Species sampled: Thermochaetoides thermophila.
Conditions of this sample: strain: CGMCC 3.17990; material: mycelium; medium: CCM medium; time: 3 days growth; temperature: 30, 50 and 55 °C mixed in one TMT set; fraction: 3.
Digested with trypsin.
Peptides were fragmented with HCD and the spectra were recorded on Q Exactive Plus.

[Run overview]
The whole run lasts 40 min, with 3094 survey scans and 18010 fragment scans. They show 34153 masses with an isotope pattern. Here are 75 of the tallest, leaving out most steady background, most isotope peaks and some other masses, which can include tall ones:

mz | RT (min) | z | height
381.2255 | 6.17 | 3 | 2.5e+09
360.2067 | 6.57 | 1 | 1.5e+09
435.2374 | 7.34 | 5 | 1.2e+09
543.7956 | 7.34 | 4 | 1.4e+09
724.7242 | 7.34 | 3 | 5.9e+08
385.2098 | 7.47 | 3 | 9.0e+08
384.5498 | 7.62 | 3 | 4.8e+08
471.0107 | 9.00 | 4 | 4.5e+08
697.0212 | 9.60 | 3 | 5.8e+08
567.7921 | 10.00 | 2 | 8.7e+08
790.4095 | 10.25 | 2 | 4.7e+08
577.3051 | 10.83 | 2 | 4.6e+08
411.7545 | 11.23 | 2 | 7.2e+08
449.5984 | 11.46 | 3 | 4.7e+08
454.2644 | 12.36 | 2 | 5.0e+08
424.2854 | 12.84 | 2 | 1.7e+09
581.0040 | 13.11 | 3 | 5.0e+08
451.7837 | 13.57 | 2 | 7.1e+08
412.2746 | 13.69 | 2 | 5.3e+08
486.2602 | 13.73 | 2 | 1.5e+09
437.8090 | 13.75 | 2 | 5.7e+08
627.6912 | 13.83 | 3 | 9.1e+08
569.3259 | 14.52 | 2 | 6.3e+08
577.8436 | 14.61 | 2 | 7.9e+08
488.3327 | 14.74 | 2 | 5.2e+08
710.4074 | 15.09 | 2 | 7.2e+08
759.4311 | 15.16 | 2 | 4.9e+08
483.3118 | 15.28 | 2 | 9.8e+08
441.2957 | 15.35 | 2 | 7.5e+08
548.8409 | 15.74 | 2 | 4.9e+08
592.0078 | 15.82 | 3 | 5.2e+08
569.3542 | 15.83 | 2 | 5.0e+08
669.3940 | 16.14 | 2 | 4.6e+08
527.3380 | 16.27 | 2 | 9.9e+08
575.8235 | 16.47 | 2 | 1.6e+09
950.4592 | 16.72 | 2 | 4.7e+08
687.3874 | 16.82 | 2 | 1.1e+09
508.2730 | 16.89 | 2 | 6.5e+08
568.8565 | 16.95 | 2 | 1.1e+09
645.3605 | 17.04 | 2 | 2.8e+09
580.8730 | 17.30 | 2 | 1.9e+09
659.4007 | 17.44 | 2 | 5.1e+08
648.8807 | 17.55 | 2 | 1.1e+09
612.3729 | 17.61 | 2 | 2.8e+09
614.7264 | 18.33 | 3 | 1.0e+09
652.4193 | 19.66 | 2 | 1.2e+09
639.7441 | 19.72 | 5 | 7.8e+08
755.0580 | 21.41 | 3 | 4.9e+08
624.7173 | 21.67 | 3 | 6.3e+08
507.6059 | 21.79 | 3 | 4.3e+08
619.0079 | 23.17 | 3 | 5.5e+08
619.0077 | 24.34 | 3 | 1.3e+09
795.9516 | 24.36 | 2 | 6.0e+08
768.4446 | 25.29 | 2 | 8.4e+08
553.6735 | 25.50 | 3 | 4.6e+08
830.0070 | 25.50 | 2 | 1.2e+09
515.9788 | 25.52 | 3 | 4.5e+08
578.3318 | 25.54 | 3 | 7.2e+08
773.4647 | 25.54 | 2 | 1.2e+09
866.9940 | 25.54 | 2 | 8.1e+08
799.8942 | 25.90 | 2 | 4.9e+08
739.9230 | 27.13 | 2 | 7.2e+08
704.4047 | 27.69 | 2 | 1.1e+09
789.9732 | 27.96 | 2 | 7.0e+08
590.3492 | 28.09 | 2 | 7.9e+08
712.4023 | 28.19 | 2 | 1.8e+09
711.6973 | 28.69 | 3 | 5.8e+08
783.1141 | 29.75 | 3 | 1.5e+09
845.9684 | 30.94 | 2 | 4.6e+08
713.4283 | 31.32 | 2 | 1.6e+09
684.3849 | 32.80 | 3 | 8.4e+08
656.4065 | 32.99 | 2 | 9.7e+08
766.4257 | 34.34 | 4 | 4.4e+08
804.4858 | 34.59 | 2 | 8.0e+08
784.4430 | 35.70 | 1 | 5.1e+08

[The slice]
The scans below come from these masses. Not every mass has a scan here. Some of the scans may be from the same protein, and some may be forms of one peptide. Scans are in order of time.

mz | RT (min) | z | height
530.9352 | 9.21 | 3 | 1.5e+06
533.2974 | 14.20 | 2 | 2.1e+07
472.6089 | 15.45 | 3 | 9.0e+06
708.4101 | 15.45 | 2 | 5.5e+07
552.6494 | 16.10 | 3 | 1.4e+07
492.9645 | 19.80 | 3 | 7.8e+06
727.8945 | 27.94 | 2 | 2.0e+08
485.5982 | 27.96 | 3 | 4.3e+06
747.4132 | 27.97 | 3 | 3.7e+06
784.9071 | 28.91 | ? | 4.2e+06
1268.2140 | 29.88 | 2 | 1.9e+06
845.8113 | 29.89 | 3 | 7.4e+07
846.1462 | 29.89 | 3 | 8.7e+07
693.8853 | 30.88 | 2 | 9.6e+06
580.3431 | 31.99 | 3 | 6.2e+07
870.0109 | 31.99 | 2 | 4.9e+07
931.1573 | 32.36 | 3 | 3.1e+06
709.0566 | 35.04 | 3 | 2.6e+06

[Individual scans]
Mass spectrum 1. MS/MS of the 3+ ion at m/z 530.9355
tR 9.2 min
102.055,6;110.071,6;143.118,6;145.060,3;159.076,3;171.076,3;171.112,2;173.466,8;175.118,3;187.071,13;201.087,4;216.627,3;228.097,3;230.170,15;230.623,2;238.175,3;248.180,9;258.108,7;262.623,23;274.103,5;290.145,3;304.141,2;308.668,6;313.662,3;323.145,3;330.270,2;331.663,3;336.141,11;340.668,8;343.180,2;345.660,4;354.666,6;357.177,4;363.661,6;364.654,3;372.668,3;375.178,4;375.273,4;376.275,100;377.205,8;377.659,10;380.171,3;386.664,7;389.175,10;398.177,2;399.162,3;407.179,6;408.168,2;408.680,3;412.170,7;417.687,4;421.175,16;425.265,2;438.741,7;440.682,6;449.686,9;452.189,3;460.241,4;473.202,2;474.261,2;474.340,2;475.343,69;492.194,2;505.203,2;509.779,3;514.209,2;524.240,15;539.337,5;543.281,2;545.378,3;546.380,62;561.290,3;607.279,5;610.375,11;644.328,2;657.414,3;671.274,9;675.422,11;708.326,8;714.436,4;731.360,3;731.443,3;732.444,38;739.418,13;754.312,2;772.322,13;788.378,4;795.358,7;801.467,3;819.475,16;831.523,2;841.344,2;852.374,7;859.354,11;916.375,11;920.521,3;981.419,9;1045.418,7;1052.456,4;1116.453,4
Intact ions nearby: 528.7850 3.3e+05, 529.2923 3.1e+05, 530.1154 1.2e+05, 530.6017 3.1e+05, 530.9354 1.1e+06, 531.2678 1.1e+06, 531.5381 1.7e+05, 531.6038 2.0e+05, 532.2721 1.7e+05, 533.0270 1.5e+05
Leading candidate: (tmt)-MM(diox)M(ox)TSGEAVK(tmt)
Estimated confidence: possible, 55%
Next best: (tmt)-M(diox)MM(ox)TSGEAVK(tmt) - unlikely, 30%
Source protein: ADP/ATP translocase (CTHT_0015330, G0S1Y8, Chaetomium thermophilum)
Interpreted peaks (top candidate):
y1: 376.28
y2: 475.34
y3: 546.38
y5: 732.44
y6: 819.48
intact tag: 230.17
b2: 524.24
internal-GE: 187.07
b4: 772.32
y4: 675.42
b6: 916.38
b5: 859.35
b3: 671.27
b7-CH4SO: 981.42
b4-CH4SO: 708.33
b6-CH4SO: 852.37
b5-CH4SO: 795.36
internal-GEA: 258.11
b7: 1045.42
internal-AV-CO: 143.12
immonium E: 102.06
y9-NH3(2+): 607.28
internal-SGE: 274.10
b8: 1116.45
b8-CH4SO: 1052.46
y5-H2O: 714.44
internal-EA: 201.09
internal-GEAV: 357.18
y6-H2O: 801.47
internal-SG: 145.06
y7: 920.52
y2(2+): 238.18
internal-GE-CO: 159.08
y4-H2O: 657.41
internal-AV: 171.11
b5-H2O: 841.34
b4-H2O: 754.31

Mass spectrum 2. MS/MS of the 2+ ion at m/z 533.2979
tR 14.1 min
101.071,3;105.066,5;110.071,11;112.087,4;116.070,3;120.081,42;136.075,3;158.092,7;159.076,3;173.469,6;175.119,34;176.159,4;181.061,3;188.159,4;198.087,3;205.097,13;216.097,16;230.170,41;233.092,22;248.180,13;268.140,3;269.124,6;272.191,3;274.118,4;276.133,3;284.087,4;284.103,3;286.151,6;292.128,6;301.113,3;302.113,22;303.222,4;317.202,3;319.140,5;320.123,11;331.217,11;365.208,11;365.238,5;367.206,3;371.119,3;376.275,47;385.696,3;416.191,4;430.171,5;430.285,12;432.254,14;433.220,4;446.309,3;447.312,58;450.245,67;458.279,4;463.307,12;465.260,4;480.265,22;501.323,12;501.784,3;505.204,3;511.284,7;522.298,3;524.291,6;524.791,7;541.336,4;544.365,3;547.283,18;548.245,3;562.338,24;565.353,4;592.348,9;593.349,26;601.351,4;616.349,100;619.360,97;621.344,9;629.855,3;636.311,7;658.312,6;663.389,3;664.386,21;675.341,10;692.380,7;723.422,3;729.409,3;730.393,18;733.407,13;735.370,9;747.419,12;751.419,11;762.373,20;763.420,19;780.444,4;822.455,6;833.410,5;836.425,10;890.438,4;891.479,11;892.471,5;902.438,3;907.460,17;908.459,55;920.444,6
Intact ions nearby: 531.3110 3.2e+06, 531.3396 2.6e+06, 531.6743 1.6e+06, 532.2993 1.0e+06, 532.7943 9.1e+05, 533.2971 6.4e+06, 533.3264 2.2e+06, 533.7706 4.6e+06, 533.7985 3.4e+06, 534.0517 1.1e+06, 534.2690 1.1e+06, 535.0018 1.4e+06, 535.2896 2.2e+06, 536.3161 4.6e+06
Leading candidate: (tmt)-TVADFQR
Estimated confidence: confident, 99%
Source protein: O-methyltransferase-like protein (CTHT_0039970, G0S8Q5, Chaetomium thermophilum)
Interpreted peaks:
b4: 616.35
y3: 450.25
immonium F: 120.08
intact tag: 230.17
y1: 175.12
b5: 763.42
b3: 501.32
b2: 430.29
b6: 891.48
b1: 331.22
y5: 636.31
prec-H2O(2+) isotope: 524.79
y1-NH3: 158.09
prec-H2O(2+): 524.29
y2-NH3: 286.15
a1: 303.22
y3-NH3: 433.22
immonium R-NH3: 112.09
immonium Q: 101.07
y4-NH3: 548.25

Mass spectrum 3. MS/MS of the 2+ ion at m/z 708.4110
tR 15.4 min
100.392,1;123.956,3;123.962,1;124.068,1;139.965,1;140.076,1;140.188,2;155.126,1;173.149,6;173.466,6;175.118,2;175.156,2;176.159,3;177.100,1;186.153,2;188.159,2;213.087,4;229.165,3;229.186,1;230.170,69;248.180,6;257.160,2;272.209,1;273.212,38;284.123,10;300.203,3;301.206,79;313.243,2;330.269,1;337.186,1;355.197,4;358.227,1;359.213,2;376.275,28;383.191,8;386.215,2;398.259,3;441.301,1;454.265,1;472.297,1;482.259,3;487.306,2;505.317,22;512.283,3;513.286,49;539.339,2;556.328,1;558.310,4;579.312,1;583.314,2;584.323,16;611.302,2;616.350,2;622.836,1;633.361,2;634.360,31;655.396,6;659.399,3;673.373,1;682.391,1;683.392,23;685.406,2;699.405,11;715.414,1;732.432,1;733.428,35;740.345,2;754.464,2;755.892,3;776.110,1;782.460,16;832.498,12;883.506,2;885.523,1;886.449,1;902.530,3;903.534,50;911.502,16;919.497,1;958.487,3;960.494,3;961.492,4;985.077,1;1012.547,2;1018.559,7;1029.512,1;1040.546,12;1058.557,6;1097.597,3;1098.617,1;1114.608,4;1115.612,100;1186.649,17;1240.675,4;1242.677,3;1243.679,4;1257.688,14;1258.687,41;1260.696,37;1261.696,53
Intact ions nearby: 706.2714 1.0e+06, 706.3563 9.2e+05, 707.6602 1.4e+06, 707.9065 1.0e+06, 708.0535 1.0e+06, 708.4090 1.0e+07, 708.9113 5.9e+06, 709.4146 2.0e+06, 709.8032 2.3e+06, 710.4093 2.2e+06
Leading candidate: (tmt)-APDAVVEEK(tmt)
Estimated confidence: confident, 99%
Source protein: Peroxisomal hydratase-dehydrogenase-epimerase (CTHT_0039010, G0S3V4, Chaetomium thermophilum)
Interpreted peaks:
y8: 1115.61
b1: 301.21
intact tag: 230.17
y6: 903.53
b3: 513.29
a1: 273.21
y4: 733.43
y3: 634.36
y1: 376.28
b5: 683.39
y2: 505.32
b4: 584.32
b6: 782.46
b7: 911.50
y5: 832.50
b8: 1040.55
prec-H2O(2+): 699.41
internal-PDA: 284.12
internal-PDAV: 383.19
y7: 1018.56
a5: 655.40
internal-PD: 213.09
y8(2+): 558.31
internal-PDAVV: 482.26
y8-H2O: 1097.60
b2: 398.26
y2-H2O: 487.31
a6: 754.46
y3-H2O: 616.35
a7: 883.51
a8: 1012.55
internal-PDAVVE: 611.30
y6-H2O: 885.52
a4: 556.33
y4-H2O: 715.41

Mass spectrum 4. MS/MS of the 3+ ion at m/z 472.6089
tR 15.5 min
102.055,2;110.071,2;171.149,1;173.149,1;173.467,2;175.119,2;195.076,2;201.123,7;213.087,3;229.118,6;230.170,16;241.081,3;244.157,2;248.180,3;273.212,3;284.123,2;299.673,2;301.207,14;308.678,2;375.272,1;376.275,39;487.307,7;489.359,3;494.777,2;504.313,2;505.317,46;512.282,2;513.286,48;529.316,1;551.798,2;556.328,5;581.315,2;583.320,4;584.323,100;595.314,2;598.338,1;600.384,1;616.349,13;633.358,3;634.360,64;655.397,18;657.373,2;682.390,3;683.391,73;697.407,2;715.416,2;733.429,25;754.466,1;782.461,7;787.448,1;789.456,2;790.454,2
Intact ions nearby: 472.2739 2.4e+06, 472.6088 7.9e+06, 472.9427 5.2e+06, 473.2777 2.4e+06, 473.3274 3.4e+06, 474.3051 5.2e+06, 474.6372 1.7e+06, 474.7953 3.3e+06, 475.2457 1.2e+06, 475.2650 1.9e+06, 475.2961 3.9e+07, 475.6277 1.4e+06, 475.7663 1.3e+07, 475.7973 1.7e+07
Same neutral mass as scan 3, in a different charge state and at about the same time. Recurring here: that scan's b3, b4, b5, b6, y1, y2, y3 and y4.
Leading candidate: (tmt)-APDAVVEEK(tmt)
Estimated confidence: confident, 99%
Source protein: Peroxisomal hydratase-dehydrogenase-epimerase (CTHT_0039010, G0S3V4, Chaetomium thermophilum)
Interpreted peaks:
b4: 584.32
b5: 683.39
y3: 634.36
b3: 513.29
y2: 505.32
y1: 376.28
y4: 733.43
a5: 655.40
intact tag: 230.17
b1: 301.21
y3-H2O: 616.35
y2-H2O: 487.31
internal-VE-CO: 201.12
b6: 782.46
internal-VE: 229.12
a4: 556.33
a1: 273.21
internal-PD: 213.09
immonium E: 102.06
y2-H2O(2+): 244.16
y4-H2O: 715.42
internal-PDA: 284.12
y3-H2O(2+): 308.68
a6: 754.47

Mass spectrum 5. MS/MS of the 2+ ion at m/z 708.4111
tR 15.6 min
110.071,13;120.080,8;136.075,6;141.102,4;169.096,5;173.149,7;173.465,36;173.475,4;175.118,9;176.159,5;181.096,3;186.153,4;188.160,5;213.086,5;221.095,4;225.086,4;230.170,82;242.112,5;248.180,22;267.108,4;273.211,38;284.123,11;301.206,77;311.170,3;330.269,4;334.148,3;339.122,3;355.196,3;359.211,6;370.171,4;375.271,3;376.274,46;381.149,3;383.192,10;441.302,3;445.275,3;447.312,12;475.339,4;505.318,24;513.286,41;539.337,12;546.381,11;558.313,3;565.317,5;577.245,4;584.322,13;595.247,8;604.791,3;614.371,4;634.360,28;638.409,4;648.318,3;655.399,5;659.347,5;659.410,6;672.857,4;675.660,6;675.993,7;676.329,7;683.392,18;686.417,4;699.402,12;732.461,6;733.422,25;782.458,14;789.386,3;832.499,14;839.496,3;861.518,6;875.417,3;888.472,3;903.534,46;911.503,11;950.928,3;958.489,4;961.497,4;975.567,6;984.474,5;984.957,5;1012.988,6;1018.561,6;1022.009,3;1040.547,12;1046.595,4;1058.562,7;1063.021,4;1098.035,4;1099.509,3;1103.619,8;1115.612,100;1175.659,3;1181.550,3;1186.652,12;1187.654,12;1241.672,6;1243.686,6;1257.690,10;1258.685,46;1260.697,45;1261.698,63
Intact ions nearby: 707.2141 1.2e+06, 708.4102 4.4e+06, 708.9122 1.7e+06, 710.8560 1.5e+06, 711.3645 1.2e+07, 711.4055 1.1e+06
Same precursor as scan 3 and at about the same time. Shared peaks include that scan's y2, y3, y4, y5, y6, y7, y8 and y8(2+).
Leading candidate: (tmt)-APDAVVEEK(tmt)
Estimated confidence: confident, 99%
Source protein: Peroxisomal hydratase-dehydrogenase-epimerase (CTHT_0039010, G0S3V4, Chaetomium thermophilum)
Interpreted peaks:
y8: 1115.61
intact tag: 230.17
b1: 301.21
y6: 903.53
y1: 376.27
b3: 513.29
a1: 273.21
y3: 634.36
y4: 733.42
y2: 505.32
b5: 683.39
y5: 832.50
b6: 782.46
b4: 584.32
b8: 1040.55
prec-H2O(2+): 699.40
b7: 911.50
internal-PDA: 284.12
internal-PDAV: 383.19
y7: 1018.56
a5: 655.40
internal-PD: 213.09
y8(2+): 558.31

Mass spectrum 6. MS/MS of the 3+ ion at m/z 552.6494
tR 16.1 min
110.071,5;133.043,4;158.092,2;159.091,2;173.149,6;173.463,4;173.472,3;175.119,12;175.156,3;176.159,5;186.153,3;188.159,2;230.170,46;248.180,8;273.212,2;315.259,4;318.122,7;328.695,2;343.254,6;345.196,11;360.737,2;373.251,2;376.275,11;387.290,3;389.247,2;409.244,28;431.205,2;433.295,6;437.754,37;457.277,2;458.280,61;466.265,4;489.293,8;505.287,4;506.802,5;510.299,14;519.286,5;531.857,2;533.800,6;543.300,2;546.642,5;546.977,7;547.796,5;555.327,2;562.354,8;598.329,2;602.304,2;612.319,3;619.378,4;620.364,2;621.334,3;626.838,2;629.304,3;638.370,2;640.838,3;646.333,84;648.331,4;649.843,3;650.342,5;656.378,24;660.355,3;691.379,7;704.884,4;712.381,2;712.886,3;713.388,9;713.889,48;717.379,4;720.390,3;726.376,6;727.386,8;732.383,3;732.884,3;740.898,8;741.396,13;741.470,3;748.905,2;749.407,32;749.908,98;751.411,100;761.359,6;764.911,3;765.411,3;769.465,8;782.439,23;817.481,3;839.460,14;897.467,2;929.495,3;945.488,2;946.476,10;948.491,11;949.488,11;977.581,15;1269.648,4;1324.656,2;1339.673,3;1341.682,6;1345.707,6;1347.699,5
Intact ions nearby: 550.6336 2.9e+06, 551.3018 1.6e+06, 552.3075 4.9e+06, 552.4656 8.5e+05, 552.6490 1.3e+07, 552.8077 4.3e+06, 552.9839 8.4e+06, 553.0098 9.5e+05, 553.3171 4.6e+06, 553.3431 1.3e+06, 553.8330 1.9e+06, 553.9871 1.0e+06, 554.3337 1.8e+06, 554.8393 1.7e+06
Leading candidate: unassigned

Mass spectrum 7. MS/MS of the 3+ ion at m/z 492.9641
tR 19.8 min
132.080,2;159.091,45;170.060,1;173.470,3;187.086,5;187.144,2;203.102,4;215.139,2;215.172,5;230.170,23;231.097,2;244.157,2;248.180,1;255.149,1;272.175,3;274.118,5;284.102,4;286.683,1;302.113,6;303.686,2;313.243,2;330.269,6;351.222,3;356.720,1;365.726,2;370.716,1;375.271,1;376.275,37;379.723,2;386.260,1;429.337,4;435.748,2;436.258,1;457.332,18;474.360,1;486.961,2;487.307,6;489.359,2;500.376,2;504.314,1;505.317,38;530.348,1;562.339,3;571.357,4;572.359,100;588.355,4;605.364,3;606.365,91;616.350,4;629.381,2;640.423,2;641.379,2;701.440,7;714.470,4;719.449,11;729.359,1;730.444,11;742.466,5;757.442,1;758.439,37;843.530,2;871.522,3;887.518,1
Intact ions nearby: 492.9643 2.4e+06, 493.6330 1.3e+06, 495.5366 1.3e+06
Leading candidate: unknown

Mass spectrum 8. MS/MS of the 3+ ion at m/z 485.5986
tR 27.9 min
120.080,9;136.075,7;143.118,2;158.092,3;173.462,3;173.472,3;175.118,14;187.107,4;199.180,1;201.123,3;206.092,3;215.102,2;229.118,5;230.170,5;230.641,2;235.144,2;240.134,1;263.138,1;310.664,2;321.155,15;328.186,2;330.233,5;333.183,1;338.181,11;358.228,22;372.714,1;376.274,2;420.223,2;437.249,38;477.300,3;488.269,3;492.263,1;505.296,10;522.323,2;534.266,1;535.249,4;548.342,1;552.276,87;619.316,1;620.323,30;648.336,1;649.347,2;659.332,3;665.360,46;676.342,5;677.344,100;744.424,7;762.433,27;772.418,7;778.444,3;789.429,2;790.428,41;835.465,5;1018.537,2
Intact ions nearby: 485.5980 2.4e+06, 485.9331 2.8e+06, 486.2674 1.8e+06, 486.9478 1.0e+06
Leading candidate: (tmt)-QFN(deam)GLIDVYR
Estimated confidence: confident, 99%
Source protein: ADP/ATP translocase (CTHT_0015330, G0S1Y8, Chaetomium thermophilum)
Interpreted peaks:
b4: 677.34
y4: 552.28
y5: 665.36
b5: 790.43
y3: 437.25
b3: 620.32
a5: 762.43
b1: 358.23
y2-NH3: 321.16
y1: 175.12
y2: 338.18
b2: 505.30
immonium F: 120.08
immonium Y: 136.08
b5-H2O: 772.42
y7: 835.47
intact tag: 230.17
internal-ID: 229.12
a1: 330.23
internal-DV-CO: 187.11
y4-NH3: 535.25
y1-NH3: 158.09
b2-NH3: 488.27
y6: 778.44
b4-H2O: 659.33
internal-ID-CO: 201.12
a2: 477.30
internal-DV: 215.10
internal-IDV: 328.19
internal-VY-CO: 235.14
a4: 649.35
y3-NH3: 420.22
b7: 1018.54
y4-H2O: 534.27
internal-VY: 263.14
y5(2+): 333.18
y5-NH3: 648.34

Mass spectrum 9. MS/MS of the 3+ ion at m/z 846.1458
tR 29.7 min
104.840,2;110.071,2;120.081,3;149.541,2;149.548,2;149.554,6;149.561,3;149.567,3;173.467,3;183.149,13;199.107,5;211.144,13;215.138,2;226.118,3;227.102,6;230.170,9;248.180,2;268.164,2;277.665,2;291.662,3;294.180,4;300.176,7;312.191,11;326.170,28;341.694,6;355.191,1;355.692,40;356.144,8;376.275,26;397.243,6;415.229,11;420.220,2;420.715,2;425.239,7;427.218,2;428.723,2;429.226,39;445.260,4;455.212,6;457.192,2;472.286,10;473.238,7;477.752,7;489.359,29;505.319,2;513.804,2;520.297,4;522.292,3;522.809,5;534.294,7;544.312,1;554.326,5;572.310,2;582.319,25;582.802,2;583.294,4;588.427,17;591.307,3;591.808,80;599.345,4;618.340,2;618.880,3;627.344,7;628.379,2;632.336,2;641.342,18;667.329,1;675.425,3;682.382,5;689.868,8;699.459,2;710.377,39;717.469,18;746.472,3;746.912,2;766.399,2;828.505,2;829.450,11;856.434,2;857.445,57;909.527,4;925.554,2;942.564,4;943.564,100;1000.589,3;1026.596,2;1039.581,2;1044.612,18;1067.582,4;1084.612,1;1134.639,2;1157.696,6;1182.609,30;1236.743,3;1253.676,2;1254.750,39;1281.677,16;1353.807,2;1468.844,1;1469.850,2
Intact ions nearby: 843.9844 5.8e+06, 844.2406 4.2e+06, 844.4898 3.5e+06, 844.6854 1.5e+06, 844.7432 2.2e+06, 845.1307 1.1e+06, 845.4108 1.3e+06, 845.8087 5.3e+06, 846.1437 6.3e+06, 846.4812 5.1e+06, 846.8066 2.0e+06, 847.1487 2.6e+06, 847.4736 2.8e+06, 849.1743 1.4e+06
Leading candidate: (tmt)-TGGHQFPIDVPLTPEEVLK(tmt) picked at isotope +1
Estimated confidence: confident, 99%
Source protein: Peroxisomal hydratase-dehydrogenase-epimerase (CTHT_0039010, G0S3V4, Chaetomium thermophilum)
Interpreted peaks:
y6: 943.56
b9(2+): 591.81
b6: 857.45
b5(2+): 355.69
y9: 1254.75
b6(2+): 429.23
b5: 710.38
b9: 1182.61
y2: 489.36
internal-PID: 326.17
y1: 376.28
b4: 582.32
y4: 717.47
b10(2+): 641.34
y7: 1044.61
y3: 588.43
b10: 1281.68
internal-PI: 211.14
internal-PI-CO: 183.15
internal-PLT: 312.19
a6: 829.45
y6(2+): 472.29
intact tag: 230.17
internal-PEE: 356.14
b11(2+): 689.87
internal-FPID: 473.24
b8(2+): 534.29
internal-PIDV: 425.24
b7(2+): 477.75
y8: 1157.70
internal-PE: 227.10
internal-PEEV: 455.21
y7(2+): 522.81
a5: 682.38
a4: 554.33
internal-TP: 199.11
internal-PLT-H2O: 294.18
b3: 445.26
b9-NH3(2+): 583.29
b8: 1067.58
immonium F: 120.08
y9-H2O: 1236.74
internal-PIDVP: 522.29
b4(2+): 291.66
a10: 1253.68
y6-H2O: 925.55
y7-H2O(2+): 513.80
b6-H2O(2+): 420.22
y5-H2O: 828.51
y4-H2O: 699.46
y10: 1353.81
b6-NH3(2+): 420.72
b9-H2O(2+): 582.80
internal-LT: 215.14
internal-TPEE: 457.19
y11 isotope: 1469.85
y7-H2O: 1026.60
b10-H2O(2+): 632.34
a8: 1039.58
immonium H: 110.07
internal-PLTPEE: 667.33
y11: 1468.84

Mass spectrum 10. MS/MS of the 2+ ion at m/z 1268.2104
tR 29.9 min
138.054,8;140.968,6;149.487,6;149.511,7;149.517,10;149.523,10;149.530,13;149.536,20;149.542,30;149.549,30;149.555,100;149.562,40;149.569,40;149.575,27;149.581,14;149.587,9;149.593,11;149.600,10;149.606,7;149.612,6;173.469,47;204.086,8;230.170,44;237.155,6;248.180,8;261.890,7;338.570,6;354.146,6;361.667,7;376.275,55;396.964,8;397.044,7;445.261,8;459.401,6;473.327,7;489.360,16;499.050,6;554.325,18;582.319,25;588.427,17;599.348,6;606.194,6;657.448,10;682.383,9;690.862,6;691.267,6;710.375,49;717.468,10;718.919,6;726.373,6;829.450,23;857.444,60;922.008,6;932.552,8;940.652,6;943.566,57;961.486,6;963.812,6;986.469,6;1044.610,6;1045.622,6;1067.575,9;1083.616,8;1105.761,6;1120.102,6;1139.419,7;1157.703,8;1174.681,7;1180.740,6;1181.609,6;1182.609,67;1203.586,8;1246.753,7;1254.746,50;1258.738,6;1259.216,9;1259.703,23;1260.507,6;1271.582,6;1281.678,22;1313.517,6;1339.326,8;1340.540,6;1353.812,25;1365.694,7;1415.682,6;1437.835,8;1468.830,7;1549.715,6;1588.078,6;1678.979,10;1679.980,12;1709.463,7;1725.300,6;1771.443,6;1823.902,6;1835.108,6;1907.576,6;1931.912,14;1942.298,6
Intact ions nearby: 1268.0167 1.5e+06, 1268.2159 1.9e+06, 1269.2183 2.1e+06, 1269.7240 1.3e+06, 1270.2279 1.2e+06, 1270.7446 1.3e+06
Leading candidate: (tmt)-TGGHQFPIDVPLTPEEVLK(tmt)
Estimated confidence: confident, 99%
Source protein: Peroxisomal hydratase-dehydrogenase-epimerase (CTHT_0039010, G0S3V4, Chaetomium thermophilum)
Interpreted peaks:
b9: 1182.61
b6: 857.44
y6: 943.57
y1: 376.28
y9: 1254.75
b5: 710.38
intact tag: 230.17
b4: 582.32
y10: 1353.81
prec-NH3(2+): 1259.70
a6: 829.45
b10: 1281.68
a4: 554.33
y3: 588.43
y2: 489.36
y13 isotope: 1679.98
y13: 1678.98
y4: 717.47
prec-H2O(2+): 1259.22
a5: 682.38
b8: 1067.58
b3: 445.26
y8: 1157.70
y11: 1468.83
y7 isotope: 1045.62
y7: 1044.61

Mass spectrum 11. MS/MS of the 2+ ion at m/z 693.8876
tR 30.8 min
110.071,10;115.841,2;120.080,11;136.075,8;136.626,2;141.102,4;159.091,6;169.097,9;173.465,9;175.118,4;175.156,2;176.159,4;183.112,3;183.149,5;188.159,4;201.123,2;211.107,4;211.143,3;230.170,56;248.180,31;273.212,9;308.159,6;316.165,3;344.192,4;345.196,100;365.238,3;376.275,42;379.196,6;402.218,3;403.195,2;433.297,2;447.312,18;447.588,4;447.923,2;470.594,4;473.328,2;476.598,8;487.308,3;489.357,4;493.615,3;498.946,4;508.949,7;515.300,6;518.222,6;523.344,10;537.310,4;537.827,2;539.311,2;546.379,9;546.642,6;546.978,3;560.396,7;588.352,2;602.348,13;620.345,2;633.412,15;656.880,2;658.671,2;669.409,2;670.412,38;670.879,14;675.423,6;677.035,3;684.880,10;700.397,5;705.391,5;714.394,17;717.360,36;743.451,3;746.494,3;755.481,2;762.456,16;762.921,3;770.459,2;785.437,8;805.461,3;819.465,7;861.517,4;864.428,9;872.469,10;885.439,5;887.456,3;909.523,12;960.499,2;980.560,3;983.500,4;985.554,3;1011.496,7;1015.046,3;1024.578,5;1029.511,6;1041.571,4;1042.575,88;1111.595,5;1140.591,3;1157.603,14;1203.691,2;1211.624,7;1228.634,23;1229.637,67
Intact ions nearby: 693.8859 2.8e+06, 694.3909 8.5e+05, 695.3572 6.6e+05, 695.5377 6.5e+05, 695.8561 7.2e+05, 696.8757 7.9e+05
Leading candidate: (tmt)-N(deam)GLSDFFK(tmt)
Estimated confidence: confident, 99%
Source protein: O-methyltransferase-like protein (CTHT_0039970, G0S8Q5, Chaetomium thermophilum)
Interpreted peaks:
b1: 345.20
y7: 1042.58
intact tag: 230.17
y1: 376.28
y3: 670.41
b5: 717.36
immonium F: 120.08
y5: 872.47
prec-H2O(2+): 684.88
y2: 523.34
b6: 864.43
y4: 785.44
b7: 1011.50
b3: 515.30
a7: 983.50
a3: 487.31
b2: 402.22
y6: 985.55

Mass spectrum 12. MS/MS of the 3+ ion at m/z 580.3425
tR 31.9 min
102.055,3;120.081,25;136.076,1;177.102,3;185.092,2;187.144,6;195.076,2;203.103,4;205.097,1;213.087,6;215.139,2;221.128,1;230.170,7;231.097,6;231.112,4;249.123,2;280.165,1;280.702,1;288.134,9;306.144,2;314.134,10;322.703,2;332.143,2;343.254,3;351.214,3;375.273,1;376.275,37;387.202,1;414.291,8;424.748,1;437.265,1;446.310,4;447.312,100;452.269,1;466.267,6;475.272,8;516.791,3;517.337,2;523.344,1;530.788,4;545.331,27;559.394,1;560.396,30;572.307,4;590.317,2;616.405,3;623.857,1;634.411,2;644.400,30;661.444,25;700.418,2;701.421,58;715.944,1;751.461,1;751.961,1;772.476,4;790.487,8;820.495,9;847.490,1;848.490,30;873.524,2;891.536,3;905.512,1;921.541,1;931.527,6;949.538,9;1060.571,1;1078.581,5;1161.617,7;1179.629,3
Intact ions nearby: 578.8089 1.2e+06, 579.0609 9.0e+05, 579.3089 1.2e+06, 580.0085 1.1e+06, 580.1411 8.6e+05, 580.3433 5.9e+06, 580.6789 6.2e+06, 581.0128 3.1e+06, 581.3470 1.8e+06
Leading candidate: (tmt)-LAMVGFTETLAK(tmt)
Estimated confidence: confident, 99%
Source protein: Peroxisomal hydratase-dehydrogenase-epimerase (CTHT_0039010, G0S3V4, Chaetomium thermophilum)
Interpreted peaks:
y2: 447.31
b5: 701.42
y1: 376.28
b6: 848.49
b4: 644.40
y3: 560.40
b3: 545.33
immonium F: 120.08
y4: 661.44
internal-TET-H2O: 314.13
b7: 949.54
a6: 820.50
internal-GFT-H2O: 288.13
b2: 414.29
y5: 790.49
intact tag: 230.17
b9-H2O: 1161.62
internal-TE-H2O: 213.09
b7-H2O: 931.53
internal-TE: 231.10
internal-TL-CO: 187.14
b8: 1078.58
y5-H2O: 772.48
internal-FT-H2O: 231.11
internal-TE-CO: 203.10
internal-GF-CO: 177.10
b1: 343.25
y6: 891.54
immonium E: 102.06
a4: 616.41
b9: 1179.63
internal-TL: 215.14
internal-FT: 249.12
internal-TET: 332.14
y6-H2O: 873.52
internal-GFT: 306.14
a3: 517.34
internal-GF: 205.10
a7: 921.54
y3(2+): 280.70
b8-H2O: 1060.57
internal-FT-CO: 221.13
y6-H2O(2+): 437.27

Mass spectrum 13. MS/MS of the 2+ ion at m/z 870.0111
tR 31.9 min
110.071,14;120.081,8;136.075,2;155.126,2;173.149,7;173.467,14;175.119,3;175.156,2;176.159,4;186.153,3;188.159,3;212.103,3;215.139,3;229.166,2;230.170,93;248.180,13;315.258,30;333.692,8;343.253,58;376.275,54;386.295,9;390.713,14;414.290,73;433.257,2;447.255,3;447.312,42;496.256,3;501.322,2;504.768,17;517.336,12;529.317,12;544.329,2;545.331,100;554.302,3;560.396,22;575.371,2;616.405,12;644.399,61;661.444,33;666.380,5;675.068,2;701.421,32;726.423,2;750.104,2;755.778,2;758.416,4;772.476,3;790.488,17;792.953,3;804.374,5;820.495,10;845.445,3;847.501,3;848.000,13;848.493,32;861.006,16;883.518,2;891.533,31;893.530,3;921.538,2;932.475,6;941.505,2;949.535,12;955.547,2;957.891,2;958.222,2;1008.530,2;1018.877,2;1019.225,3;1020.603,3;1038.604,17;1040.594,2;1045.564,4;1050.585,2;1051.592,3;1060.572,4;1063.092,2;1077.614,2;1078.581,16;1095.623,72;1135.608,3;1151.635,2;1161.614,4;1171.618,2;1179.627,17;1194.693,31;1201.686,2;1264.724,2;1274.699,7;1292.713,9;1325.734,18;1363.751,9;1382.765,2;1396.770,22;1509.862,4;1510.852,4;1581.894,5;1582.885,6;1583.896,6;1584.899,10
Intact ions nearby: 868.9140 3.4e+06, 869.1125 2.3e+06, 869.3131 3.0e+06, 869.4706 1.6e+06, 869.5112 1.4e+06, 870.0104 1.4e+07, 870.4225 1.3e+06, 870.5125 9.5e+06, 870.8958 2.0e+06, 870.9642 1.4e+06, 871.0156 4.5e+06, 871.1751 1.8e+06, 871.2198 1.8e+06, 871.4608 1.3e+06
Same neutral mass as scan 12, at another charge and at about the same time. The peaks in common include that scan's b8, b9, y1, y2, y3, y4, y5 and y6.
Leading candidate: (tmt)-LAMVGFTETLAK(tmt)
Estimated confidence: confident, 99%
Source protein: Peroxisomal hydratase-dehydrogenase-epimerase (CTHT_0039010, G0S3V4, Chaetomium thermophilum)
Interpreted peaks:
b3: 545.33
intact tag: 230.17
b2: 414.29
y8: 1095.62
b4: 644.40
b1: 343.25
y1: 376.28
y2: 447.31
y4: 661.44
b6: 848.49
b5: 701.42
y9: 1194.69
y6: 891.53
a1: 315.26
y11: 1396.77
y3: 560.40
y10: 1325.73
b9: 1179.63
y7: 1038.60
y5: 790.49
b8: 1078.58
prec-H2O(2+): 861.01
a4: 616.41
b7: 949.54
a3: 517.34
a6: 820.50
a2: 386.30
b10: 1292.71
b11: 1363.75
immonium F: 120.08
b10-H2O: 1274.70
b9-H2O: 1161.61
b8-H2O: 1060.57
y5-H2O: 772.48
internal-TL: 215.14
a9: 1151.64
y8-H2O: 1077.61
a8: 1050.59
a10: 1264.72
a7: 921.54

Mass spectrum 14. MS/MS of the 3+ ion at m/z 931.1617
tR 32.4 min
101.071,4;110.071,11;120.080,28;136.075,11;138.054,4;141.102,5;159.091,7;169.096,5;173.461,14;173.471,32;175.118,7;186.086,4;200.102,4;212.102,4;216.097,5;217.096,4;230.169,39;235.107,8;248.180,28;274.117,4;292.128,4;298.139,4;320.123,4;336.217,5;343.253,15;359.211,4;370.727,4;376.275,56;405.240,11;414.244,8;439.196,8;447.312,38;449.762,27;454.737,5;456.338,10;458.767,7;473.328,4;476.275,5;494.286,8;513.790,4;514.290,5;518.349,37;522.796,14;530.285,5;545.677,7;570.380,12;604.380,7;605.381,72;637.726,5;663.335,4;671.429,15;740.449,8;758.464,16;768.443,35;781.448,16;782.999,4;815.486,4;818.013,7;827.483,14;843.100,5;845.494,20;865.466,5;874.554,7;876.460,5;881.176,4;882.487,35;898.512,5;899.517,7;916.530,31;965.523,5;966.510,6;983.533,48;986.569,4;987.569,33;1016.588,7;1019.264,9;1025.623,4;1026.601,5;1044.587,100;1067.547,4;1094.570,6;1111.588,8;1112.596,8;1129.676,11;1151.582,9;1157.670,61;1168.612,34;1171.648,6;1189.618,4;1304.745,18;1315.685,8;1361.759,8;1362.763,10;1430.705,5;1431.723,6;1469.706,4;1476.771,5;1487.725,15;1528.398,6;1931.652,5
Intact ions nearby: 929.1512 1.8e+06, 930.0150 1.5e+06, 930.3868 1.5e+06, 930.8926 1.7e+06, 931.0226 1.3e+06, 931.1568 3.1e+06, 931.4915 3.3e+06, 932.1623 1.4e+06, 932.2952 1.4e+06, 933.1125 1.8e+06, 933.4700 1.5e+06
Leading candidate: (tmt)-IINTSSAAGLFGN(deam)FGQTNYSAAK(tmt)
Estimated confidence: probable, 85%
Next best: something else - unlikely, 15%
Source protein: Peroxisomal hydratase-dehydrogenase-epimerase (CTHT_0039010, G0S3V4, Chaetomium thermophilum)
Interpreted peaks:
b9: 1044.59
y4: 605.38
b10: 1157.67
y1: 376.28
y7: 983.53
intact tag: 230.17
y2: 447.31
y3: 518.35
y6: 882.49
y5: 768.44
y9: 1168.61
b8: 987.57
b7: 916.53
immonium F: 120.08
b6: 845.49
b11: 1304.75
b5: 758.46
y12: 1487.73
b1: 343.25
b4: 671.43
b6-H2O: 827.48
b3: 570.38
immonium Y: 136.08
a10: 1129.68
b2: 456.34
b12 isotope: 1362.76
y9-NH3: 1151.58
y8 isotope: 1112.60
b12: 1361.76
y8: 1111.59
y10: 1315.69
b5-H2O: 740.45
a9: 1016.59
y8-NH3: 1094.57
y7-NH3: 966.51
y6-NH3: 865.47
internal-NT: 216.10
b7-H2O: 898.51
y11: 1430.71
y7-H2O: 965.52
internal-GQ: 186.09
immonium Q: 101.07
internal-AAG: 200.10
y12-H2O: 1469.71
internal-FGN(deam): 320.12

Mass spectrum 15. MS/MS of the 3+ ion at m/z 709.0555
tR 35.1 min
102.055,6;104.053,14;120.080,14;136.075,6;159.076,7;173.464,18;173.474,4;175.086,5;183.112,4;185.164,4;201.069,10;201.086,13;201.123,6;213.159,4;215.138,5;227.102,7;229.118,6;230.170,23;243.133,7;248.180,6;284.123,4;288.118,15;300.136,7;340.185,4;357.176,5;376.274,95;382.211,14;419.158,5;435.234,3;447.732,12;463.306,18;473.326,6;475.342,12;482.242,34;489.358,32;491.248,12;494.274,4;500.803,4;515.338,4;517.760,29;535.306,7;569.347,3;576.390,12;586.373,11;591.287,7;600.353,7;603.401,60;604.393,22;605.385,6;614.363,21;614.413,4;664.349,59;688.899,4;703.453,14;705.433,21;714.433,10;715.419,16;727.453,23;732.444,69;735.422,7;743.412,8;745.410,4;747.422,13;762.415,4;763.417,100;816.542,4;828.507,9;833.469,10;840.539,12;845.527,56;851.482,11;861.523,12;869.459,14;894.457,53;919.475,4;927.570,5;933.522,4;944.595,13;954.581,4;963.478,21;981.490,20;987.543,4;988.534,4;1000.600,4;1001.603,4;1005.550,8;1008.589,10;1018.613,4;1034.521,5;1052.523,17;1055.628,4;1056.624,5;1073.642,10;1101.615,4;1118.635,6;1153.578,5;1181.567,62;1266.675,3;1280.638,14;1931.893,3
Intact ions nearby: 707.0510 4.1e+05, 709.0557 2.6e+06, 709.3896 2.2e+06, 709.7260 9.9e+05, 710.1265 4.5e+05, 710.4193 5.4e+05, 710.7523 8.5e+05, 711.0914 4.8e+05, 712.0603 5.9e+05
Leading candidate: (tmt)-GTFEVMSAEVLENLK(tmt)
Estimated confidence: confident, 99%
Source protein: Transcription factor domain-containing protein (CTHT_0031020, G0S479, Chaetomium thermophilum)
Interpreted peaks:
b5: 763.42
y1: 376.27
y4: 732.44
b9: 1181.57
y3: 603.40
b4: 664.35
y5: 845.53
b6: 894.46
y2: 489.36
intact tag: 230.17
b7-H2O: 963.48
b7: 981.49
b8: 1052.52
y4-NH3: 715.42
internal-SAE: 288.12
b10: 1280.64
immonium M: 104.05
y13(2+): 869.46
immonium F: 120.08
y6: 944.60
internal-AE: 201.09
y3-NH3: 586.37
y4-H2O: 714.43
y7: 1073.64
y5-NH3: 828.51
internal-LE: 243.13
internal-SA: 159.08
a5: 735.42
b3: 535.31
immonium E: 102.06
internal-EV-CO: 201.12
internal-EV: 229.12
b8-H2O: 1034.52
internal-LE-CO: 215.14
internal-MSAE: 419.16
a9: 1153.58
internal-LEN: 357.18
y6-NH3: 927.57
y7-H2O isotope: 1056.62
internal-VL: 213.16
internal-VL-CO: 185.16
b5-H2O: 745.41
y7-H2O: 1055.63

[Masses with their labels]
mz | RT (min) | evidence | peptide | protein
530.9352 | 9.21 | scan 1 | (tmt)-MM(diox)M(ox)TSGEAVK(tmt) (site uncertain) | ADP/ATP translocase (G0S1Y8)
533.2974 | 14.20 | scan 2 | (tmt)-TVADFQR | O-methyltransferase-like protein (G0S8Q5)
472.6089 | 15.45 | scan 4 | (tmt)-APDAVVEEK(tmt) | Peroxisomal hydratase-dehydrogenase-epimerase (G0S3V4)
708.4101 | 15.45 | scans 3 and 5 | (tmt)-APDAVVEEK(tmt) | Peroxisomal hydratase-dehydrogenase-epimerase (G0S3V4)
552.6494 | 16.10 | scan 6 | unknown | -
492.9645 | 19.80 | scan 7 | unknown | -
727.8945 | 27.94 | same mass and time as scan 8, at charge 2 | (tmt)-QFN(deam)GLIDVYR | ADP/ATP translocase (G0S1Y8)
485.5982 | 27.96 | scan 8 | (tmt)-QFN(deam)GLIDVYR | ADP/ATP translocase (G0S1Y8)
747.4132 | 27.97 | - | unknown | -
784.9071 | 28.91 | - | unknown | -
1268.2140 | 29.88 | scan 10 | (tmt)-TGGHQFPIDVPLTPEEVLK(tmt) | Peroxisomal hydratase-dehydrogenase-epimerase (G0S3V4)
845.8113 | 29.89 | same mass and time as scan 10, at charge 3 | (tmt)-TGGHQFPIDVPLTPEEVLK(tmt) | Peroxisomal hydratase-dehydrogenase-epimerase (G0S3V4)
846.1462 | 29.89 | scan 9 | (tmt)-TGGHQFPIDVPLTPEEVLK(tmt) picked at isotope +1 | Peroxisomal hydratase-dehydrogenase-epimerase (G0S3V4)
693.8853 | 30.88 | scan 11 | (tmt)-N(deam)GLSDFFK(tmt) | O-methyltransferase-like protein (G0S8Q5)
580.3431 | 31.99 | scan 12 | (tmt)-LAMVGFTETLAK(tmt) | Peroxisomal hydratase-dehydrogenase-epimerase (G0S3V4)
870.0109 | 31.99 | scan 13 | (tmt)-LAMVGFTETLAK(tmt) | Peroxisomal hydratase-dehydrogenase-epimerase (G0S3V4)
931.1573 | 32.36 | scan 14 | (tmt)-IINTSSAAGLFGN(deam)FGQTNYSAAK(tmt) | Peroxisomal hydratase-dehydrogenase-epimerase (G0S3V4)
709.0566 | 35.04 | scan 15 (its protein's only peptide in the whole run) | (tmt)-GTFEVMSAEVLENLK(tmt) | Transcription factor domain-containing protein (G0S479) (rests on one peptide)

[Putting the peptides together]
- Scans 1 and 8: 2 peptides of ADP/ATP translocase (CTHT_0015330, G0S1Y8, Chaetomium thermophilum). These scans cover residues 162-171 and 248-257 of its 315 residues.
- Scans 2 and 11: 2 peptides of O-methyltransferase-like protein (CTHT_0039970, G0S8Q5, Chaetomium thermophilum). These scans cover residues 121-128 and 363-369 of its 400 residues.
- Scans 3, 4, 5, 9, 10, 12, 13 and 14: 4 peptides of Peroxisomal hydratase-dehydrogenase-epimerase (CTHT_0039010, G0S3V4, Chaetomium thermophilum). These scans cover residues 145-179, 547-565 and 778-786 of its 892 residues.